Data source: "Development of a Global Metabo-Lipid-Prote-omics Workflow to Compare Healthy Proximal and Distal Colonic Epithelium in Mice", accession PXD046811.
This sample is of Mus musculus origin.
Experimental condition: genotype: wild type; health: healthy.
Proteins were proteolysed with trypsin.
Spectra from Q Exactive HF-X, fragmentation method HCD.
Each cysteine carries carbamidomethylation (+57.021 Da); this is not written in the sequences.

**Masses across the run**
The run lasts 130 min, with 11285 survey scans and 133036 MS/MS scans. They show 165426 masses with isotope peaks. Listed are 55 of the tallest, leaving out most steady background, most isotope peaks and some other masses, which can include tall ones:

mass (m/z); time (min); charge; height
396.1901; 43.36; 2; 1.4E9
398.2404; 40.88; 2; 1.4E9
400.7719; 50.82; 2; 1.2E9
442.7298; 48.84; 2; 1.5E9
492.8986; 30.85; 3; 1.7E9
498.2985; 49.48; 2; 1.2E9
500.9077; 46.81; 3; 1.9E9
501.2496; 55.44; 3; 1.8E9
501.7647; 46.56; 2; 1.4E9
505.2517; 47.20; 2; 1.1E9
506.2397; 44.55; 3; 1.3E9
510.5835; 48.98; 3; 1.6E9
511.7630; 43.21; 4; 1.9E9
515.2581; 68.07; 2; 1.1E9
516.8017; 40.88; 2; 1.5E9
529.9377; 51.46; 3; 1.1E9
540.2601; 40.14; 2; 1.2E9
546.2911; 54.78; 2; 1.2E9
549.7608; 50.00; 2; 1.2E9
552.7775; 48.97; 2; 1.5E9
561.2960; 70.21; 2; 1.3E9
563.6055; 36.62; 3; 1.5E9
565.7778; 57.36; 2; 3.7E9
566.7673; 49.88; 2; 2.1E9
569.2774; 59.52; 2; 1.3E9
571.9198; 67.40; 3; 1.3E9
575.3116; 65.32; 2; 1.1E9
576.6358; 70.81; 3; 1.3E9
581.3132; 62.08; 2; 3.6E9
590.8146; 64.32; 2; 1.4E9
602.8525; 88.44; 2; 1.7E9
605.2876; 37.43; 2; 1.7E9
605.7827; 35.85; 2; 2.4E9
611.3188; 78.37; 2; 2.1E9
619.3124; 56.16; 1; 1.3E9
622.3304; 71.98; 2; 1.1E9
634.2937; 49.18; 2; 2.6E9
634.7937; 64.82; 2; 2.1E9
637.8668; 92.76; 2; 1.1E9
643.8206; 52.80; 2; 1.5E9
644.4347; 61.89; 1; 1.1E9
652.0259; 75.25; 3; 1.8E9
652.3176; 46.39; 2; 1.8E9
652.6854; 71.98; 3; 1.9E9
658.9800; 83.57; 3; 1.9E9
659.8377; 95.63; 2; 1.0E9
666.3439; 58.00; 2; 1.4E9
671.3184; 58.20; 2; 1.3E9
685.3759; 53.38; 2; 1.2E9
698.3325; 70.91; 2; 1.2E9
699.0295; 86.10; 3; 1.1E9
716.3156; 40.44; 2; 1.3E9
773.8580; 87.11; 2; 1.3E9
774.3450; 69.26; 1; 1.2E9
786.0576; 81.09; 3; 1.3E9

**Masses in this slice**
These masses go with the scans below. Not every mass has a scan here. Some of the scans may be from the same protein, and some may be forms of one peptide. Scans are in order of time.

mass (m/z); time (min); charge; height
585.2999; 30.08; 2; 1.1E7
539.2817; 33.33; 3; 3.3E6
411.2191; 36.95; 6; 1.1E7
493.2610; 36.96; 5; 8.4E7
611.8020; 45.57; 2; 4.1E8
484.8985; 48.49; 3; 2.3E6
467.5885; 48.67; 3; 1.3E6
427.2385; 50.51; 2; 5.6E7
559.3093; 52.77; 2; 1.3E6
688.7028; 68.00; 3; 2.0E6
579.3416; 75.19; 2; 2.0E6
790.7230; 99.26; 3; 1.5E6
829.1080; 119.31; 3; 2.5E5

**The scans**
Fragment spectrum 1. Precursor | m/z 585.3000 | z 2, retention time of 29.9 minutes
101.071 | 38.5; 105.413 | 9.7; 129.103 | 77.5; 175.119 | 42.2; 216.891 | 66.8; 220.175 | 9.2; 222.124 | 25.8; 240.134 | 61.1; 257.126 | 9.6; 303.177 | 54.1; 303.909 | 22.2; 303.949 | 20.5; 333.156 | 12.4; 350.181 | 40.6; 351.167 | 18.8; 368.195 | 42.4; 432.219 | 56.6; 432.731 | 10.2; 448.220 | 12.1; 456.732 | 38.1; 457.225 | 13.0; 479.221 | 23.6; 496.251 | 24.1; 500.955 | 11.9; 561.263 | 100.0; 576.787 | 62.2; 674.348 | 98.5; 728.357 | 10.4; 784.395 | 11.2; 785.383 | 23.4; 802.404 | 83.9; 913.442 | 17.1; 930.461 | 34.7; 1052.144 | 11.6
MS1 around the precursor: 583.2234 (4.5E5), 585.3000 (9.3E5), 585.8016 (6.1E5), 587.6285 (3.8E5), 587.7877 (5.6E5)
Sequences that fit:
1. (-17.03)-QKQQLEEQR	high
Protein: Caldesmon 1 (Cald1, E9QA15)
Explained peaks: 561.26 y4, 674.35 y5, 802.40 y6, 576.79 prec-NH3²⁺, 240.13 b2, 432.22 y3, 303.18 y2, 368.20 b3, 175.12 y1, 350.18 b3-H2O, 101.07 Imm-Q, 456.73 y7-H2O²⁺, 930.46 y7, 222.12 b2-H2O, 496.25 b4, 479.22 b4-NH3, 785.38 y6-NH3, 351.17 b3-NH3, 913.44 y7-NH3, 457.23 y7-NH3²⁺, 784.40 y6-H2O, 257.13 internal-QQ

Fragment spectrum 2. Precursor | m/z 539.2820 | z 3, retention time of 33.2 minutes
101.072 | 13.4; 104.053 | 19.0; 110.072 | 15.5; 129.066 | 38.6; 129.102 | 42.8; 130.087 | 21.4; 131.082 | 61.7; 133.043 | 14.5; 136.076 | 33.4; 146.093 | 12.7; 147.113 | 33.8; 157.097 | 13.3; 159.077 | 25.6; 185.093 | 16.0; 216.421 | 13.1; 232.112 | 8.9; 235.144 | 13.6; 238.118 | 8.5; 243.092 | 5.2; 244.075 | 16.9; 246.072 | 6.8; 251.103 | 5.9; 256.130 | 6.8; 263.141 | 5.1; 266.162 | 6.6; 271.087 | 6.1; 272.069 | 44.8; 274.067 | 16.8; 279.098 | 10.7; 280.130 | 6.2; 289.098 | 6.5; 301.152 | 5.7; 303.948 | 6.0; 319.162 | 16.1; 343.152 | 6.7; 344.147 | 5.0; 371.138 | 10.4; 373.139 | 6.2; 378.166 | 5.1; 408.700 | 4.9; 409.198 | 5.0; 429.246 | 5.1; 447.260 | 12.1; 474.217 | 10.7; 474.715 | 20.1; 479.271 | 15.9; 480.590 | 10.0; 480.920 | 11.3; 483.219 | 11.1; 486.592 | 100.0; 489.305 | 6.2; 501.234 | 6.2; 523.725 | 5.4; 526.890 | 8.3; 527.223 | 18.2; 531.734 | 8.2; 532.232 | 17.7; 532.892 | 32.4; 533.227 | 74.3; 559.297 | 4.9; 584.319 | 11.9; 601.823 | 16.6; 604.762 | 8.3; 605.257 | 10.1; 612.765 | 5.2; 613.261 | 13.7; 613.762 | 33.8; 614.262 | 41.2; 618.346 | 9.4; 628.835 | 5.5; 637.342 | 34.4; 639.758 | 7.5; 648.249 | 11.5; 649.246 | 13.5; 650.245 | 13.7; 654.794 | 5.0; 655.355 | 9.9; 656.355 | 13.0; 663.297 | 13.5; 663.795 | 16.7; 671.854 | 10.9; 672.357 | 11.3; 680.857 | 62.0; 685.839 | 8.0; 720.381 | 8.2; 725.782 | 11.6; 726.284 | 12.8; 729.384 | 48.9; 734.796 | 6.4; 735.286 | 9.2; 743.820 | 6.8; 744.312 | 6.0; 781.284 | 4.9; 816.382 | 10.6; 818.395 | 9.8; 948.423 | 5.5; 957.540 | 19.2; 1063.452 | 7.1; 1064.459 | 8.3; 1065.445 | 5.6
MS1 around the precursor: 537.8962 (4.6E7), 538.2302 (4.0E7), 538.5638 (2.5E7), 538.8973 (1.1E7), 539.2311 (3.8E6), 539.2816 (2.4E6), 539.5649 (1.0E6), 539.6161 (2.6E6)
Sequences that fit:
1. SAPSASGTPNKETAGLK	high
Protein: Caldesmon 1 (Cald1, E9QA15)
Explained peaks: 486.59 y15³⁺, 680.86 y14²⁺, 131.08 a2, 729.38 y15²⁺, 129.10 y1-H2O, 637.34 y13²⁺, 147.11 y1, 159.08 b2, 130.09 y1-NH3, 957.54 y9, 601.82 y12²⁺, 479.27 y9²⁺, 672.36 y14-H2O²⁺ 13C, 483.22 b6-H2O, 671.85 y14-H2O²⁺, 618.35 y6, 238.12 b3-H2O, 720.38 y15-H2O²⁺, 256.13 b3, 501.23 b6, 489.31 y5

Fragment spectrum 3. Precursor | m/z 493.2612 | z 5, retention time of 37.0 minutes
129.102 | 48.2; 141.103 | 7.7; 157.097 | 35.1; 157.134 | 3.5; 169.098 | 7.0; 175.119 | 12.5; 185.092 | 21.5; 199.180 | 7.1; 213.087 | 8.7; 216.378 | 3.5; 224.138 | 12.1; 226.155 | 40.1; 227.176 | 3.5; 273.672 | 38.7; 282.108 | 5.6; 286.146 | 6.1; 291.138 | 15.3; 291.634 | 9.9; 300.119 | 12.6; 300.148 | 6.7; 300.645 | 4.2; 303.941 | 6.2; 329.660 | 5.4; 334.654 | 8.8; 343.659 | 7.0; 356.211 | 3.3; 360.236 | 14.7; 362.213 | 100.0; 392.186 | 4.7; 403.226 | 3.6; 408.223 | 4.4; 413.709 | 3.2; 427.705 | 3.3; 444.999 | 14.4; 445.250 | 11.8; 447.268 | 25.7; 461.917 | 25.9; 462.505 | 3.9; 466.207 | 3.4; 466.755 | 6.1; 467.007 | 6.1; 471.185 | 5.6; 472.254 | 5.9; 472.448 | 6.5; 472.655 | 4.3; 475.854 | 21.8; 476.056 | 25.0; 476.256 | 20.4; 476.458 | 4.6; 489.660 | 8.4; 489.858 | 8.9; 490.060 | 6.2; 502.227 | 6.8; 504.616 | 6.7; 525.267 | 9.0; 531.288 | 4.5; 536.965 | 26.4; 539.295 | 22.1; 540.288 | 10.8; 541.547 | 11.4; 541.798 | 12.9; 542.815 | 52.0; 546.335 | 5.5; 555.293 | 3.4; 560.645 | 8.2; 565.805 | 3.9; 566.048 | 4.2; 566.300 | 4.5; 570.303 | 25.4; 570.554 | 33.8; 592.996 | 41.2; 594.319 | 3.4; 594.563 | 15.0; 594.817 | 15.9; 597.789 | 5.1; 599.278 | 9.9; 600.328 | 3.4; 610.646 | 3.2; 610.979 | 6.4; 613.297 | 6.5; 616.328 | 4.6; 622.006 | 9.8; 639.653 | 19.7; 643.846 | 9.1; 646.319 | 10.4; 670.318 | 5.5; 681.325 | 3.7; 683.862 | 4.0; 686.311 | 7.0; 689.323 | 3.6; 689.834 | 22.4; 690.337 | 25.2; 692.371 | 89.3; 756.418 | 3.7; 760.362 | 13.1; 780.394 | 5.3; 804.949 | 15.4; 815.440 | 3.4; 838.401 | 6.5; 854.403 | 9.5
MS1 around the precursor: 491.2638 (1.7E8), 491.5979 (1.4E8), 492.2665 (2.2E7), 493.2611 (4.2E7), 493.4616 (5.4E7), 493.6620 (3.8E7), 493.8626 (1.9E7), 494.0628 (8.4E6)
Sequences that fit:
1. SPDGNKSPAPKPSDLRPGDVSGKR	high
Protein: Caldesmon 1 (Cald1, E9QA15)
Explained peaks: 362.21 y10³⁺, 692.37 y13²⁺, 542.82 y10²⁺, 593.00 y17³⁺, 226.16 internal-PK, 273.67 y5²⁺, 157.10 a2, 536.97 y15³⁺, 461.92 y13³⁺, 447.27 y4, 690.34 b14²⁺ 13C, 476.06 y23⁵⁺ 13C, 689.83 b14²⁺, 475.85 y23⁵⁺, 185.09 b2, 476.26 y23⁵⁺ 13C2, 639.65 b19³⁺, 804.95 y15²⁺, 291.14 b6-H2O²⁺, 360.24 y3, 300.12 b3, 175.12 y1, 224.14 y4²⁺, 599.28 b6, 622.01 y18³⁺, 854.40 b9, 643.85 y12²⁺, 525.27 internal-PKPSD, 489.86 prec-NH3⁵⁺, 334.65 b7-H2O²⁺, 213.09 internal-PD, 489.66 prec-H2O⁵⁺, 560.65 y16³⁺, 141.10 internal-PA-CO, 169.10 internal-PA, 686.31 b7, 343.66 b7²⁺, 504.62 y14³⁺, 490.06 prec-NH3⁵⁺ 13C, 472.25 internal-SDLR, 471.19 b5, 282.11 b3-H2O, 546.34 y5, 392.19 b8²⁺, 616.33 prec⁴⁺, 476.46 y23⁵⁺ 13C3, 408.22 y8²⁺, 683.86 y13-NH3²⁺, 681.33 b14-NH3²⁺, 756.42 y14²⁺, 600.33 y11²⁺, 815.44 y8, 427.71 b9²⁺

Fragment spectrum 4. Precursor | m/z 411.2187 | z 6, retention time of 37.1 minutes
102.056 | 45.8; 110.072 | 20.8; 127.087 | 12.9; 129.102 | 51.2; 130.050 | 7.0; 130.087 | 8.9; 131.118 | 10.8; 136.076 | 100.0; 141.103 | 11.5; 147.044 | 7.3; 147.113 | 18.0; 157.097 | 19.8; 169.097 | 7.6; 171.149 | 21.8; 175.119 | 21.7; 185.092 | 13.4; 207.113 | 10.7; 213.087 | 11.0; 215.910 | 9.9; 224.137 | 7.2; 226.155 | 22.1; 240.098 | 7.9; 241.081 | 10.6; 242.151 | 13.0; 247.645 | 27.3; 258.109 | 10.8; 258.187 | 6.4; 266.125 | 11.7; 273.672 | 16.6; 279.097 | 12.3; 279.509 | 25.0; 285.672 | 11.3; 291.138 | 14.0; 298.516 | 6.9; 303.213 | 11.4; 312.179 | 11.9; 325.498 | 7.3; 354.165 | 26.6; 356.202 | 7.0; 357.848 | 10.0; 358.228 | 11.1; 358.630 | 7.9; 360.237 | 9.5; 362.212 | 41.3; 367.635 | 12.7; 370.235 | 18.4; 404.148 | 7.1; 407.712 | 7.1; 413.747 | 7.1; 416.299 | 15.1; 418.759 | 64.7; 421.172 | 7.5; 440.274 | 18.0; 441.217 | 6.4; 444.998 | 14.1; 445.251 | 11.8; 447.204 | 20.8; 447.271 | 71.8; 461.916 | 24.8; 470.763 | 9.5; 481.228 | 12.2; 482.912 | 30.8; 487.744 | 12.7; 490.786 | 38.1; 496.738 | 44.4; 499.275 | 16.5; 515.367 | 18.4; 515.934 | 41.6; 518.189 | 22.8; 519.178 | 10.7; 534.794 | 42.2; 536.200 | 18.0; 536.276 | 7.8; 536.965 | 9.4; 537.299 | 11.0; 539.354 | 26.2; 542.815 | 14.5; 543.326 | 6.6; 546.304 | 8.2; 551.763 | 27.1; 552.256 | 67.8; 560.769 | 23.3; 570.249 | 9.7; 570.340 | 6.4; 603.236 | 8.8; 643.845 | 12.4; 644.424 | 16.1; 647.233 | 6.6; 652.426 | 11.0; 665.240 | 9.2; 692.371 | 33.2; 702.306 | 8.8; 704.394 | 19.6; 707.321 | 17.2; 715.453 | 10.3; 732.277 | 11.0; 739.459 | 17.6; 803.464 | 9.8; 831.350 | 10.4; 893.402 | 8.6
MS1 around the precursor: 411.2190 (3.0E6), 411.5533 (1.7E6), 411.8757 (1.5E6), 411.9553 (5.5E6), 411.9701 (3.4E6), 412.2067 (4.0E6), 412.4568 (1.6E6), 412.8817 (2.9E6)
Same neutral mass as scan 3, in a different charge state and at about the same time. Recurring here: that scan's y4²⁺, y5²⁺, y10²⁺, y10³⁺, y12²⁺, y13²⁺, y13³⁺ and y15³⁺.
Sequences that fit:
1. SPDGNKSPAPKPSDLRPGDVSGKR	fairly high
Protein: Caldesmon 1 (Cald1, E9QA15)
Explained peaks: 447.27 y4, 362.21 y10³⁺, 692.37 y13²⁺, 461.92 y13³⁺, 175.12 y1, 157.10 a2, 273.67 y5²⁺, 542.82 y10²⁺, 291.14 b6-H2O²⁺, 185.09 b2, 643.85 y12²⁺, 303.21 y2, 537.30 y15³⁺ 13C, 360.24 y3, 536.97 y15³⁺, 224.14 y4²⁺
Looks chimeric with: QEYDESGPSIVHRK, charge 4, m/z 411.96; its peaks: 147.11 y1, 258.11 b2, 421.17 b3, 440.27 y3, 536.20 b4, 652.43 y5, 665.24 b5, 739.46 y6

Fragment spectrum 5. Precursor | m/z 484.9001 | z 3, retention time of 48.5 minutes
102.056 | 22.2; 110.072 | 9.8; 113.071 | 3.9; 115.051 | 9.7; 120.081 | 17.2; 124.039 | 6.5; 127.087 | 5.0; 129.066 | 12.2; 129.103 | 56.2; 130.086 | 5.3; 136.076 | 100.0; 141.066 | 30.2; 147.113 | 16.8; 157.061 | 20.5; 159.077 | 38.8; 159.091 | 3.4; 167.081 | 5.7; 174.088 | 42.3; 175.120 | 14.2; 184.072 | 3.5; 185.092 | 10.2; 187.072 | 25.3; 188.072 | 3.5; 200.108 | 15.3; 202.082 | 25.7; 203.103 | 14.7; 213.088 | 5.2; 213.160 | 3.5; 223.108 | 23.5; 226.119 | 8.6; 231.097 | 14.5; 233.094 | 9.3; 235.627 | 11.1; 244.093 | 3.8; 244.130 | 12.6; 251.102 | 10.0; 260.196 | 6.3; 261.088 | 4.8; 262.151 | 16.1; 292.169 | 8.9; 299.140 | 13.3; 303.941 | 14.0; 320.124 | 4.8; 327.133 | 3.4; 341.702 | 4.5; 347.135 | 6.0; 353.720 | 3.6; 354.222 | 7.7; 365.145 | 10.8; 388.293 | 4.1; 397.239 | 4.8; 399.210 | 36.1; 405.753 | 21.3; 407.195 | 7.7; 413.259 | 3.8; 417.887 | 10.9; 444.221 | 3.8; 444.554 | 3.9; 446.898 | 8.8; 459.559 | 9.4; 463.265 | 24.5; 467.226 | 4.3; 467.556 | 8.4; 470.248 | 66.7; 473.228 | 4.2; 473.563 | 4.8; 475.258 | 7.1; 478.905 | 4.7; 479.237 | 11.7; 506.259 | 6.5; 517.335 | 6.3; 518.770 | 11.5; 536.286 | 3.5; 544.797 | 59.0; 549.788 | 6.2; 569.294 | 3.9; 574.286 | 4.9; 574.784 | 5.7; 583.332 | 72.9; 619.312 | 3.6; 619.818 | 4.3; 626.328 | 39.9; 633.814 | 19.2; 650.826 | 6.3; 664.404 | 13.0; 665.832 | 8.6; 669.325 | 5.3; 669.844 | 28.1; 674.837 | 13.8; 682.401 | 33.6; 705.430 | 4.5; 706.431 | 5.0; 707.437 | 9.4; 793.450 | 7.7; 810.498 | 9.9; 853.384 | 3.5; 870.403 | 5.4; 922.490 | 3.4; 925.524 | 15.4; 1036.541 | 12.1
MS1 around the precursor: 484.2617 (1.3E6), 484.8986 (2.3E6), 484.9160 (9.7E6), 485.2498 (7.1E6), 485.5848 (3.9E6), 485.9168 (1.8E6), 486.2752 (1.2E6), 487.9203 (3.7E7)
Sequences that fit:
1. GETENEEFEKLK	fairly high
Protein: Caldesmon 1 (Cald1, E9QA15)
Explained peaks: 129.10 y1-H2O, 159.08 a2, 187.07 b2, 102.06 Imm-E, 633.81 y10²⁺, 120.08 Imm-F, 147.11 y1, 664.40 y5, 1036.54 y8, 518.77 y8²⁺, 793.45 y6, 517.34 y4, 260.20 y2, 574.78 y9-H2O²⁺ 13C, 130.09 y1-NH3, 574.29 y9-H2O²⁺, 388.29 y3, 922.49 y7

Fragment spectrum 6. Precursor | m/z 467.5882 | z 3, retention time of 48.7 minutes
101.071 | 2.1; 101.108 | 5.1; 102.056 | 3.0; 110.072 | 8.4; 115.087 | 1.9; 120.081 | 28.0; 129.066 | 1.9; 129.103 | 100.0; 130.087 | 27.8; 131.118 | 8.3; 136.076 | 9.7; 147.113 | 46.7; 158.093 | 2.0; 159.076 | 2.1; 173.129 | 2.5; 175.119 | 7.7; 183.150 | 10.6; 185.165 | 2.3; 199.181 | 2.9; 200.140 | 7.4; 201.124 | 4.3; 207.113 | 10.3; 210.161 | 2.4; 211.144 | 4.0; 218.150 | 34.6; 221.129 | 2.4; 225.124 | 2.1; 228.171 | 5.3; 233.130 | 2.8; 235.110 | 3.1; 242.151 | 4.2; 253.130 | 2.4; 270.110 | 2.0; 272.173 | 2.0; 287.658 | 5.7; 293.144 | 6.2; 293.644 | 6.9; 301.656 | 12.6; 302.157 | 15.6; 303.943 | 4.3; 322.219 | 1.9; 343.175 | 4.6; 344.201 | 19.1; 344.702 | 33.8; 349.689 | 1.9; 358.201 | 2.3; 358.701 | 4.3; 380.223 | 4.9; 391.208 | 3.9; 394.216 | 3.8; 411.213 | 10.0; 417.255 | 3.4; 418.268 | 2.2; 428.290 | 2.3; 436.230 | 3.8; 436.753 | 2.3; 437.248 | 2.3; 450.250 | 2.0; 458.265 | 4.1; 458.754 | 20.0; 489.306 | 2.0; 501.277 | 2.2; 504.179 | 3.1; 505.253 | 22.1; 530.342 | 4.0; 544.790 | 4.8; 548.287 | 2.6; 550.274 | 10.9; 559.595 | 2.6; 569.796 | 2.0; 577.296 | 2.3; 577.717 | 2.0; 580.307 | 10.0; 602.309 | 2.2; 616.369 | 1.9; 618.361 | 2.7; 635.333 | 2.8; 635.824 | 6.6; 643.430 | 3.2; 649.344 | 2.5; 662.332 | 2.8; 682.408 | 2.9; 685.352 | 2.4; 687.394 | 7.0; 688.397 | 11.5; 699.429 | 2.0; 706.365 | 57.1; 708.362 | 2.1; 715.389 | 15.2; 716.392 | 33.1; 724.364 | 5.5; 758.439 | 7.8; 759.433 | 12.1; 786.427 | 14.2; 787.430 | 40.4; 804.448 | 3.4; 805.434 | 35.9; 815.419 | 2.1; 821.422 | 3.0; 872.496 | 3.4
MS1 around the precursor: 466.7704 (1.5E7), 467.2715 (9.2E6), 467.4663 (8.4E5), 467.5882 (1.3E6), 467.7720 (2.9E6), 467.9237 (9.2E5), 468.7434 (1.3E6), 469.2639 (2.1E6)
Sequences that fit:
1. LQASENDLLNKR	fairly high
Protein: TBC1 domain family member 1 (Tbc1d1, Q60949)
Explained peaks: 580.31 y10²⁺, 175.12 y1, 635.82 y11-NH3²⁺, 101.11 Imm-K, 544.79 y9²⁺, 242.15 b2, 530.34 y4, 872.50 y7, 417.26 y3, 643.43 y5, 102.06 Imm-E, 635.33 y11-H2O²⁺, 436.75 y7²⁺, 501.28 y8²⁺, 101.07 Imm-Q, 225.12 b2-NH3, 158.09 y1-NH3, 322.22 y5²⁺
Looks chimeric with: SFRNPLAK, charge 2, m/z 466.77; its peaks: 147.11 y1, 218.15 y2, 235.11 b2, 391.21 b3, 428.29 y4, 505.25 b4, 602.31 b5, 715.39 b6, 786.43 b7

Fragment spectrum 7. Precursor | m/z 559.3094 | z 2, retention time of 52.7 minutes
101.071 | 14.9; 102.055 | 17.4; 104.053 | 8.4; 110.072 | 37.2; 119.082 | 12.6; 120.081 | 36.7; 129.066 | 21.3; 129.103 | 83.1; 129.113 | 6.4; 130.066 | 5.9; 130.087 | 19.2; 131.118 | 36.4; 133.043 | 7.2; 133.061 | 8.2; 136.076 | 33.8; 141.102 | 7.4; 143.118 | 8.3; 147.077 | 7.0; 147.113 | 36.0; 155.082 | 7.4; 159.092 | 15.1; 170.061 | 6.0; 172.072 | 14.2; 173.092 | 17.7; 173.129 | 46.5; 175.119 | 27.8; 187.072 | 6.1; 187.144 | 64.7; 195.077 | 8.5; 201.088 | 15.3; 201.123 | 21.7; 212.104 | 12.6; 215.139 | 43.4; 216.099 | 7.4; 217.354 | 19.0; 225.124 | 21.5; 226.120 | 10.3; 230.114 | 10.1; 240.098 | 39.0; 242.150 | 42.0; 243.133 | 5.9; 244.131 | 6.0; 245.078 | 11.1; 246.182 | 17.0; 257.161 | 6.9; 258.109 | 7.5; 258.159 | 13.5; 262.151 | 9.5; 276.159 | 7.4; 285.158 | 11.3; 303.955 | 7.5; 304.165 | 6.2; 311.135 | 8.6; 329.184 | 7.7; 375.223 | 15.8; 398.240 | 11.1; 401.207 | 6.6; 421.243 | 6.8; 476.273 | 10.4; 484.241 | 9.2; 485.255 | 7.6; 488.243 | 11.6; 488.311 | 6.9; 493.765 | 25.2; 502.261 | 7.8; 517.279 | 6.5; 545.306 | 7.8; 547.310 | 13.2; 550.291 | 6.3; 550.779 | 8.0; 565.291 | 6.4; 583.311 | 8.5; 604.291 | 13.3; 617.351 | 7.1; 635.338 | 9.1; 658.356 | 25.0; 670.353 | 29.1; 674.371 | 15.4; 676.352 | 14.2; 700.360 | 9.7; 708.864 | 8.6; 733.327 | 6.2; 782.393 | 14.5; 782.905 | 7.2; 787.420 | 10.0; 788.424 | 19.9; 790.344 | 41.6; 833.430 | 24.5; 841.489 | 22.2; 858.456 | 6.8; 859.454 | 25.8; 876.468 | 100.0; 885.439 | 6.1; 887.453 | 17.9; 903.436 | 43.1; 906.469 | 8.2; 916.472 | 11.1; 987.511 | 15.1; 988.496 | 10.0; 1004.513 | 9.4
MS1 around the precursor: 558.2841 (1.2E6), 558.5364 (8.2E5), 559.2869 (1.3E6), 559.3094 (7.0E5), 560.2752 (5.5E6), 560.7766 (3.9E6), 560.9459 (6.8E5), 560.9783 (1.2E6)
Sequences that fit:
1. IQSLEATVEK	high
Protein: TBC1 domain family member 1 (Tbc1d1, Q60949)
Explained peaks: 876.47 y8, 129.10 y1-H2O, 242.15 b2, 147.11 y1, 493.77 y9-H2O²⁺, 225.12 b2-NH3, 130.09 y1-NH3, 102.06 Imm-E, 375.22 y3, 987.51 y9-NH3, 101.07 Imm-Q, 676.35 y6, 547.31 y5, 476.27 y4, 329.18 b3, 276.16 y2, 858.46 y8-H2O, 401.21 internal-SLEA

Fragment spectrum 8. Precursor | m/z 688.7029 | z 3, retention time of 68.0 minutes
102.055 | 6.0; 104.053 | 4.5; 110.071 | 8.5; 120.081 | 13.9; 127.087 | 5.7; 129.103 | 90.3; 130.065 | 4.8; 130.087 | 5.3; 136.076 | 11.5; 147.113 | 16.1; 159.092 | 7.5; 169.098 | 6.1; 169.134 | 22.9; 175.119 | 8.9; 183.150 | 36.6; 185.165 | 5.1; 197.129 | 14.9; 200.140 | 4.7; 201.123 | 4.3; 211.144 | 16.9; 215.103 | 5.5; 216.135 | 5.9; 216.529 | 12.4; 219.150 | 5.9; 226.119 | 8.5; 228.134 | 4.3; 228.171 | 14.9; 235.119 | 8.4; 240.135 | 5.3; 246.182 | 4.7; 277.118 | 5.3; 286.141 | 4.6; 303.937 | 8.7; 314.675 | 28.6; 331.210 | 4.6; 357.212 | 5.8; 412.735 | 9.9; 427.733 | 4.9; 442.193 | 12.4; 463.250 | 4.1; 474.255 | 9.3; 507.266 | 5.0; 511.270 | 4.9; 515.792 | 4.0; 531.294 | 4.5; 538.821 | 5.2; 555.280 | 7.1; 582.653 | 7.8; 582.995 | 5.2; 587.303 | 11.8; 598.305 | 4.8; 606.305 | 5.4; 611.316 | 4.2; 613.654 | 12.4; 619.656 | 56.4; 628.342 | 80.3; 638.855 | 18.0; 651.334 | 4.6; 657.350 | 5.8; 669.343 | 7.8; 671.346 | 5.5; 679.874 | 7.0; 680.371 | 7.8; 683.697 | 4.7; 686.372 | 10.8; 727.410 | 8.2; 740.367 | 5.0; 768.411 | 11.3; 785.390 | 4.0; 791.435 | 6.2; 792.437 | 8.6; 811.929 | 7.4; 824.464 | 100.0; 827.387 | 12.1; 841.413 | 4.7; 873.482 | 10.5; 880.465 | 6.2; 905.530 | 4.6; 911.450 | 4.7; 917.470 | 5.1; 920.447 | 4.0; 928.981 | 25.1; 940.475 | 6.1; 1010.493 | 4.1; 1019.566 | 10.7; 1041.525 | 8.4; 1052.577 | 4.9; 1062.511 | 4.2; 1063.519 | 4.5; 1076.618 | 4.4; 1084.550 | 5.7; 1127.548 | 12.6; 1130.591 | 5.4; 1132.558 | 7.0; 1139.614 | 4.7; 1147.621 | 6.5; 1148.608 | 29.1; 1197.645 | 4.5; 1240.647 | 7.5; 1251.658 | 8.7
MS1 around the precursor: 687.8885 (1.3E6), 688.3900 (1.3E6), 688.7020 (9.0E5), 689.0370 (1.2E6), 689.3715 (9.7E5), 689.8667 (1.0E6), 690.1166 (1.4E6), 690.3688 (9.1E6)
Sequences that fit:
1. ASKPMK(+43.01)PAASDLPVPAEGVR	very low
2. (+43.01)-ASKPMKPAASDLPVPAEGVR	very low
3. ASK(+43.01)PMKPAASDLPVPAEGVR	very low
These differ only in where the modification sits.
Protein: Caldesmon 1 (Cald1, E9QA15)
Explained peaks, taking the likeliest candidate: 824.46 y8, 628.34 y6, 314.68 y6²⁺, 1127.55 b11, 442.19 internal-PAASD, 686.37 b6, 412.74 y8²⁺, 175.12 y1, 727.41 y7, 669.34 b13²⁺, 1240.65 b12, 555.28 b11-H2O²⁺, 880.47 y17-H2O²⁺, 102.06 Imm-E, 240.14 internal-PAA, 1052.58 y10, 427.73 b8²⁺, 1139.61 y11, 286.14 internal-EGV, 331.21 y3, 104.05 Imm-M, 531.29 y5, 611.32 y6-NH3, 463.25 b9²⁺

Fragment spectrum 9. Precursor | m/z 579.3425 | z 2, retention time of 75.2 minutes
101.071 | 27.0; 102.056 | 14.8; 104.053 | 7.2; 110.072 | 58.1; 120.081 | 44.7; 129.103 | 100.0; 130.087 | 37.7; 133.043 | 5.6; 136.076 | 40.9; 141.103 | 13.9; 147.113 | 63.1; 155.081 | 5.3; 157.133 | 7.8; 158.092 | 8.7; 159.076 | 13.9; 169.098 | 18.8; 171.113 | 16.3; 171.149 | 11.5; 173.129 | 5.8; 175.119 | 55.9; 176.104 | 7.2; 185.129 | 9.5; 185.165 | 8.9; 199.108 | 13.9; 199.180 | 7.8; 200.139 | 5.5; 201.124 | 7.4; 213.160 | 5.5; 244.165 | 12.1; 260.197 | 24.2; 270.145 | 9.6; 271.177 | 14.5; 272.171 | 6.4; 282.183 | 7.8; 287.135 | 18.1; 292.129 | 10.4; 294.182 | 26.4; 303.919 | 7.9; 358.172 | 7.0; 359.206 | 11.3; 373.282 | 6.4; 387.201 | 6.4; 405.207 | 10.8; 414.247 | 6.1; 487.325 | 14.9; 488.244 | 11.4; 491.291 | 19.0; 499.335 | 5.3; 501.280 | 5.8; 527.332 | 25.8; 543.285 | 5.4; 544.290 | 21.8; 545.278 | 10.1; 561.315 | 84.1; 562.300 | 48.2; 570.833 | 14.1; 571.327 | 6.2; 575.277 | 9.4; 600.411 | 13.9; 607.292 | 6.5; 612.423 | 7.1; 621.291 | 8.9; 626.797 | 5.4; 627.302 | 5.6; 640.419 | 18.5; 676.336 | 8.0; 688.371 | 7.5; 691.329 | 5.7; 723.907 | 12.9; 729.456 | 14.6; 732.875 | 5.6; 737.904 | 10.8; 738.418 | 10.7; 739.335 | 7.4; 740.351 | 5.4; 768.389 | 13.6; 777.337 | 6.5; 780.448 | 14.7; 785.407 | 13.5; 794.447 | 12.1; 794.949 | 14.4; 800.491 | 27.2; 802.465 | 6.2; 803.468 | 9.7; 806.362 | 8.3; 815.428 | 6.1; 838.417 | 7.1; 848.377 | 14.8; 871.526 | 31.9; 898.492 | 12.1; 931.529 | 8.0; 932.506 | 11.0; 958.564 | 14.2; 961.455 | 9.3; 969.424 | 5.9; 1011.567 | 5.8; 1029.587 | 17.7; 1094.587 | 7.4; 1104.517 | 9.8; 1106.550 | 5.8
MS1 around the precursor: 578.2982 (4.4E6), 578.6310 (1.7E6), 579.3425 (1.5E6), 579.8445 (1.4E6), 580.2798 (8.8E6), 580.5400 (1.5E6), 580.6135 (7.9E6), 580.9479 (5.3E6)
Sequences that fit:
1. KADEVLEILK	high
Protein: U5 small nuclear ribonucleoprotein 200 kDa helicase (Snrnp200, Q6P4T2)
Explained peaks: 129.10 y1-H2O, 147.11 y1, 130.09 y1-NH3, 260.20 y2, 1029.59 y9, 102.06 Imm-E, 958.56 y8, 570.83 prec-NH3²⁺, 768.39 b7-NH3, 785.41 b7, 898.49 b8, 373.28 y3, 1011.57 b9, 200.14 b2, 543.29 b5
Looks chimeric with: TGQAAELGGLLK, charge 2, m/z 579.33; its peaks: 159.08 b2, 287.14 b3, 358.17 b4, 487.33 y5, 600.41 y6, 729.46 y7, 800.49 y8, 871.53 y9

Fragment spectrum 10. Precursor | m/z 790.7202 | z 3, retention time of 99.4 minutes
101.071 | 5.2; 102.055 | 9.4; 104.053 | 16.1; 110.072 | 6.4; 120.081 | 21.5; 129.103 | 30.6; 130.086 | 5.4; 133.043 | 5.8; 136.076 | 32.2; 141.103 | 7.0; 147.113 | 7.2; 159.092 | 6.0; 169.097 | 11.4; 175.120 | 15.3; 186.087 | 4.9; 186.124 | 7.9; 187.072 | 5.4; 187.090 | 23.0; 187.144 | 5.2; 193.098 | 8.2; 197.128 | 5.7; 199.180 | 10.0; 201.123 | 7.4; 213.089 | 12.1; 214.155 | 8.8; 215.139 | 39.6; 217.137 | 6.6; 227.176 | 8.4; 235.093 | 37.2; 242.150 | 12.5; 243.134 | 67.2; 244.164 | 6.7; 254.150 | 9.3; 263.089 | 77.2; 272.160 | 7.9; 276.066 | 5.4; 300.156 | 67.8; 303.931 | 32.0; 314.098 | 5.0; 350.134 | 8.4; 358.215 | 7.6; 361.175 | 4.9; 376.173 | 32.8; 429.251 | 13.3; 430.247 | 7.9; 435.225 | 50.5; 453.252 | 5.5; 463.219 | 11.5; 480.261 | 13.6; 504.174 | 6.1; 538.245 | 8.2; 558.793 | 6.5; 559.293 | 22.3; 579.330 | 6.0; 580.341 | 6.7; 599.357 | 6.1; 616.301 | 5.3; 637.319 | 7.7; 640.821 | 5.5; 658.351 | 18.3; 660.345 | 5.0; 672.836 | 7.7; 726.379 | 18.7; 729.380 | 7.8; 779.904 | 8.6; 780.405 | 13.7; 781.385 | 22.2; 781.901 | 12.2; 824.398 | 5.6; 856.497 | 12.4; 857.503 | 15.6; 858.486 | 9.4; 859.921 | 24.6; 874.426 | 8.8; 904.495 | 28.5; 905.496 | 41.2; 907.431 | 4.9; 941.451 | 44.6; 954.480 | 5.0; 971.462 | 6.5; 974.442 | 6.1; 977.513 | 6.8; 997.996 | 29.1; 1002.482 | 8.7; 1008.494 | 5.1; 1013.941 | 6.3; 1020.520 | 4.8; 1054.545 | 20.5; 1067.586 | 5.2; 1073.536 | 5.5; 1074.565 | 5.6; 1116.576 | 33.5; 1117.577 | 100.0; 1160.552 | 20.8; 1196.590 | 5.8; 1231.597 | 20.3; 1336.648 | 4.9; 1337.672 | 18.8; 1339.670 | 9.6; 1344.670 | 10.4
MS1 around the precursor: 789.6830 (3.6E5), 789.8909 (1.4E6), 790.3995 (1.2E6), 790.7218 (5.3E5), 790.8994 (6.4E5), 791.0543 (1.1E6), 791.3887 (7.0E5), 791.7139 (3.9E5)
Sequences that fit:
1. MMILYCTLLASAQSEPEKER	high
Protein: U5 small nuclear ribonucleoprotein 200 kDa helicase (Snrnp200, Q6P4T2)
Explained peaks: 263.09 b2, 941.45 y16²⁺, 235.09 a2, 376.17 b3, 136.08 Imm-Y, 998.00 y17²⁺, 859.92 y15²⁺, 1160.55 y10, 1054.55 y18²⁺, 1231.60 y11, 658.35 y5, 104.05 Imm-M, 175.12 y1, 780.41 y14²⁺ 13C, 1344.67 y12, 102.06 Imm-E, 254.15 internal-LAS-H2O, 874.43 y7, 1002.48 y8, 779.90 y14²⁺, 272.16 internal-LAS, 729.38 y13²⁺, 672.84 y12²⁺, 358.22 internal-MIL, 133.04 Imm-C(cam), 1073.54 y9, 616.30 y11²⁺, 101.07 Imm-Q

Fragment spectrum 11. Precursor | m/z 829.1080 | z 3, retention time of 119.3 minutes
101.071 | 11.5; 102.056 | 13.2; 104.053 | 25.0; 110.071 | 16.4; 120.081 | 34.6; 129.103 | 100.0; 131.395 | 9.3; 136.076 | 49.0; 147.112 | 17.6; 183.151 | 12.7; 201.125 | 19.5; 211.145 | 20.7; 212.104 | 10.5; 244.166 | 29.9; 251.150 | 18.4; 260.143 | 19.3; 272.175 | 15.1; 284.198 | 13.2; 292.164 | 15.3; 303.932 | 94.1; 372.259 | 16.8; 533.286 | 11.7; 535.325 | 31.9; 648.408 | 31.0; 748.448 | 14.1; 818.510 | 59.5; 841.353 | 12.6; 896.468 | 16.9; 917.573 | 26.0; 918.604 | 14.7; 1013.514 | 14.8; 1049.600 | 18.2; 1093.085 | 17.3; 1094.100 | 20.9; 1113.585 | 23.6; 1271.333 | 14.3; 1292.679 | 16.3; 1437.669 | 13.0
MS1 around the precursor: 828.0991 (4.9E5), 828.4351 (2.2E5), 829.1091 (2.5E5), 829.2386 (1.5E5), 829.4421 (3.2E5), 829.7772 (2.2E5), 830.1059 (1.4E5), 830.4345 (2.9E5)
Sequences that fit:
1. MKGYTLLSEGIDEMVGIIYKPK	high
Protein: U5 small nuclear ribonucleoprotein 200 kDa helicase (Snrnp200, Q6P4T2)
Explained peaks: 129.10 y1-H2O, 818.51 y7, 136.08 Imm-Y, 535.33 y4, 648.41 y5, 244.17 y2, 917.57 y8, 104.05 Imm-M, 1113.59 y20²⁺, 201.13 internal-LS, 260.14 b2, 147.11 y1, 896.47 y16²⁺, 372.26 y3, 1292.68 y11, 292.16 internal-YK, 102.06 Imm-E, 284.20 internal-GII, 1437.67 b13

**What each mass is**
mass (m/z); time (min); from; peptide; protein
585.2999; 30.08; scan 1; (-17.03)-QKQQLEEQR; Cald1
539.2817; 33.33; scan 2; SAPSASGTPNKETAGLK; Cald1
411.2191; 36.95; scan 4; SPDGNKSPAPKPSDLRPGDVSGKR; Cald1
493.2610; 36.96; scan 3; SPDGNKSPAPKPSDLRPGDVSGKR; Cald1
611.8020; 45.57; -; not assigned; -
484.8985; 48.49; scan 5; GETENEEFEKLK; Cald1
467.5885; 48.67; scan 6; LQASENDLLNKR; Tbc1d1
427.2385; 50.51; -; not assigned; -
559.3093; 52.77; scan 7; IQSLEATVEK; Tbc1d1
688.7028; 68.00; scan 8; ASKPMK(+43.01)PAASDLPVPAEGVR (site uncertain); Cald1
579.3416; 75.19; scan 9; KADEVLEILK; Snrnp200
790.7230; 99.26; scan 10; MMILYCTLLASAQSEPEKER; Snrnp200
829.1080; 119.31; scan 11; MKGYTLLSEGIDEMVGIIYKPK; Snrnp200

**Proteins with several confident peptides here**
- Scans 1, 2, 3, 4, 5 and 8: 5 peptides of Caldesmon 1 (Cald1, E9QA15). These scans cover residues 365-373, 520-531, 666-685, 698-714 and 728-751 of its 768 residues.
- Scans 6 and 7: 2 peptides of TBC1 domain family member 1 (Tbc1d1, Q60949). These scans cover residues 831-842 and 1195-1204 of its 1255 residues.
- Scans 9, 10 and 11: 3 peptides of U5 small nuclear ribonucleoprotein 200 kDa helicase (Snrnp200, Q6P4T2). These scans cover residues 84-105, 285-294 and 326-345 of its 2136 residues.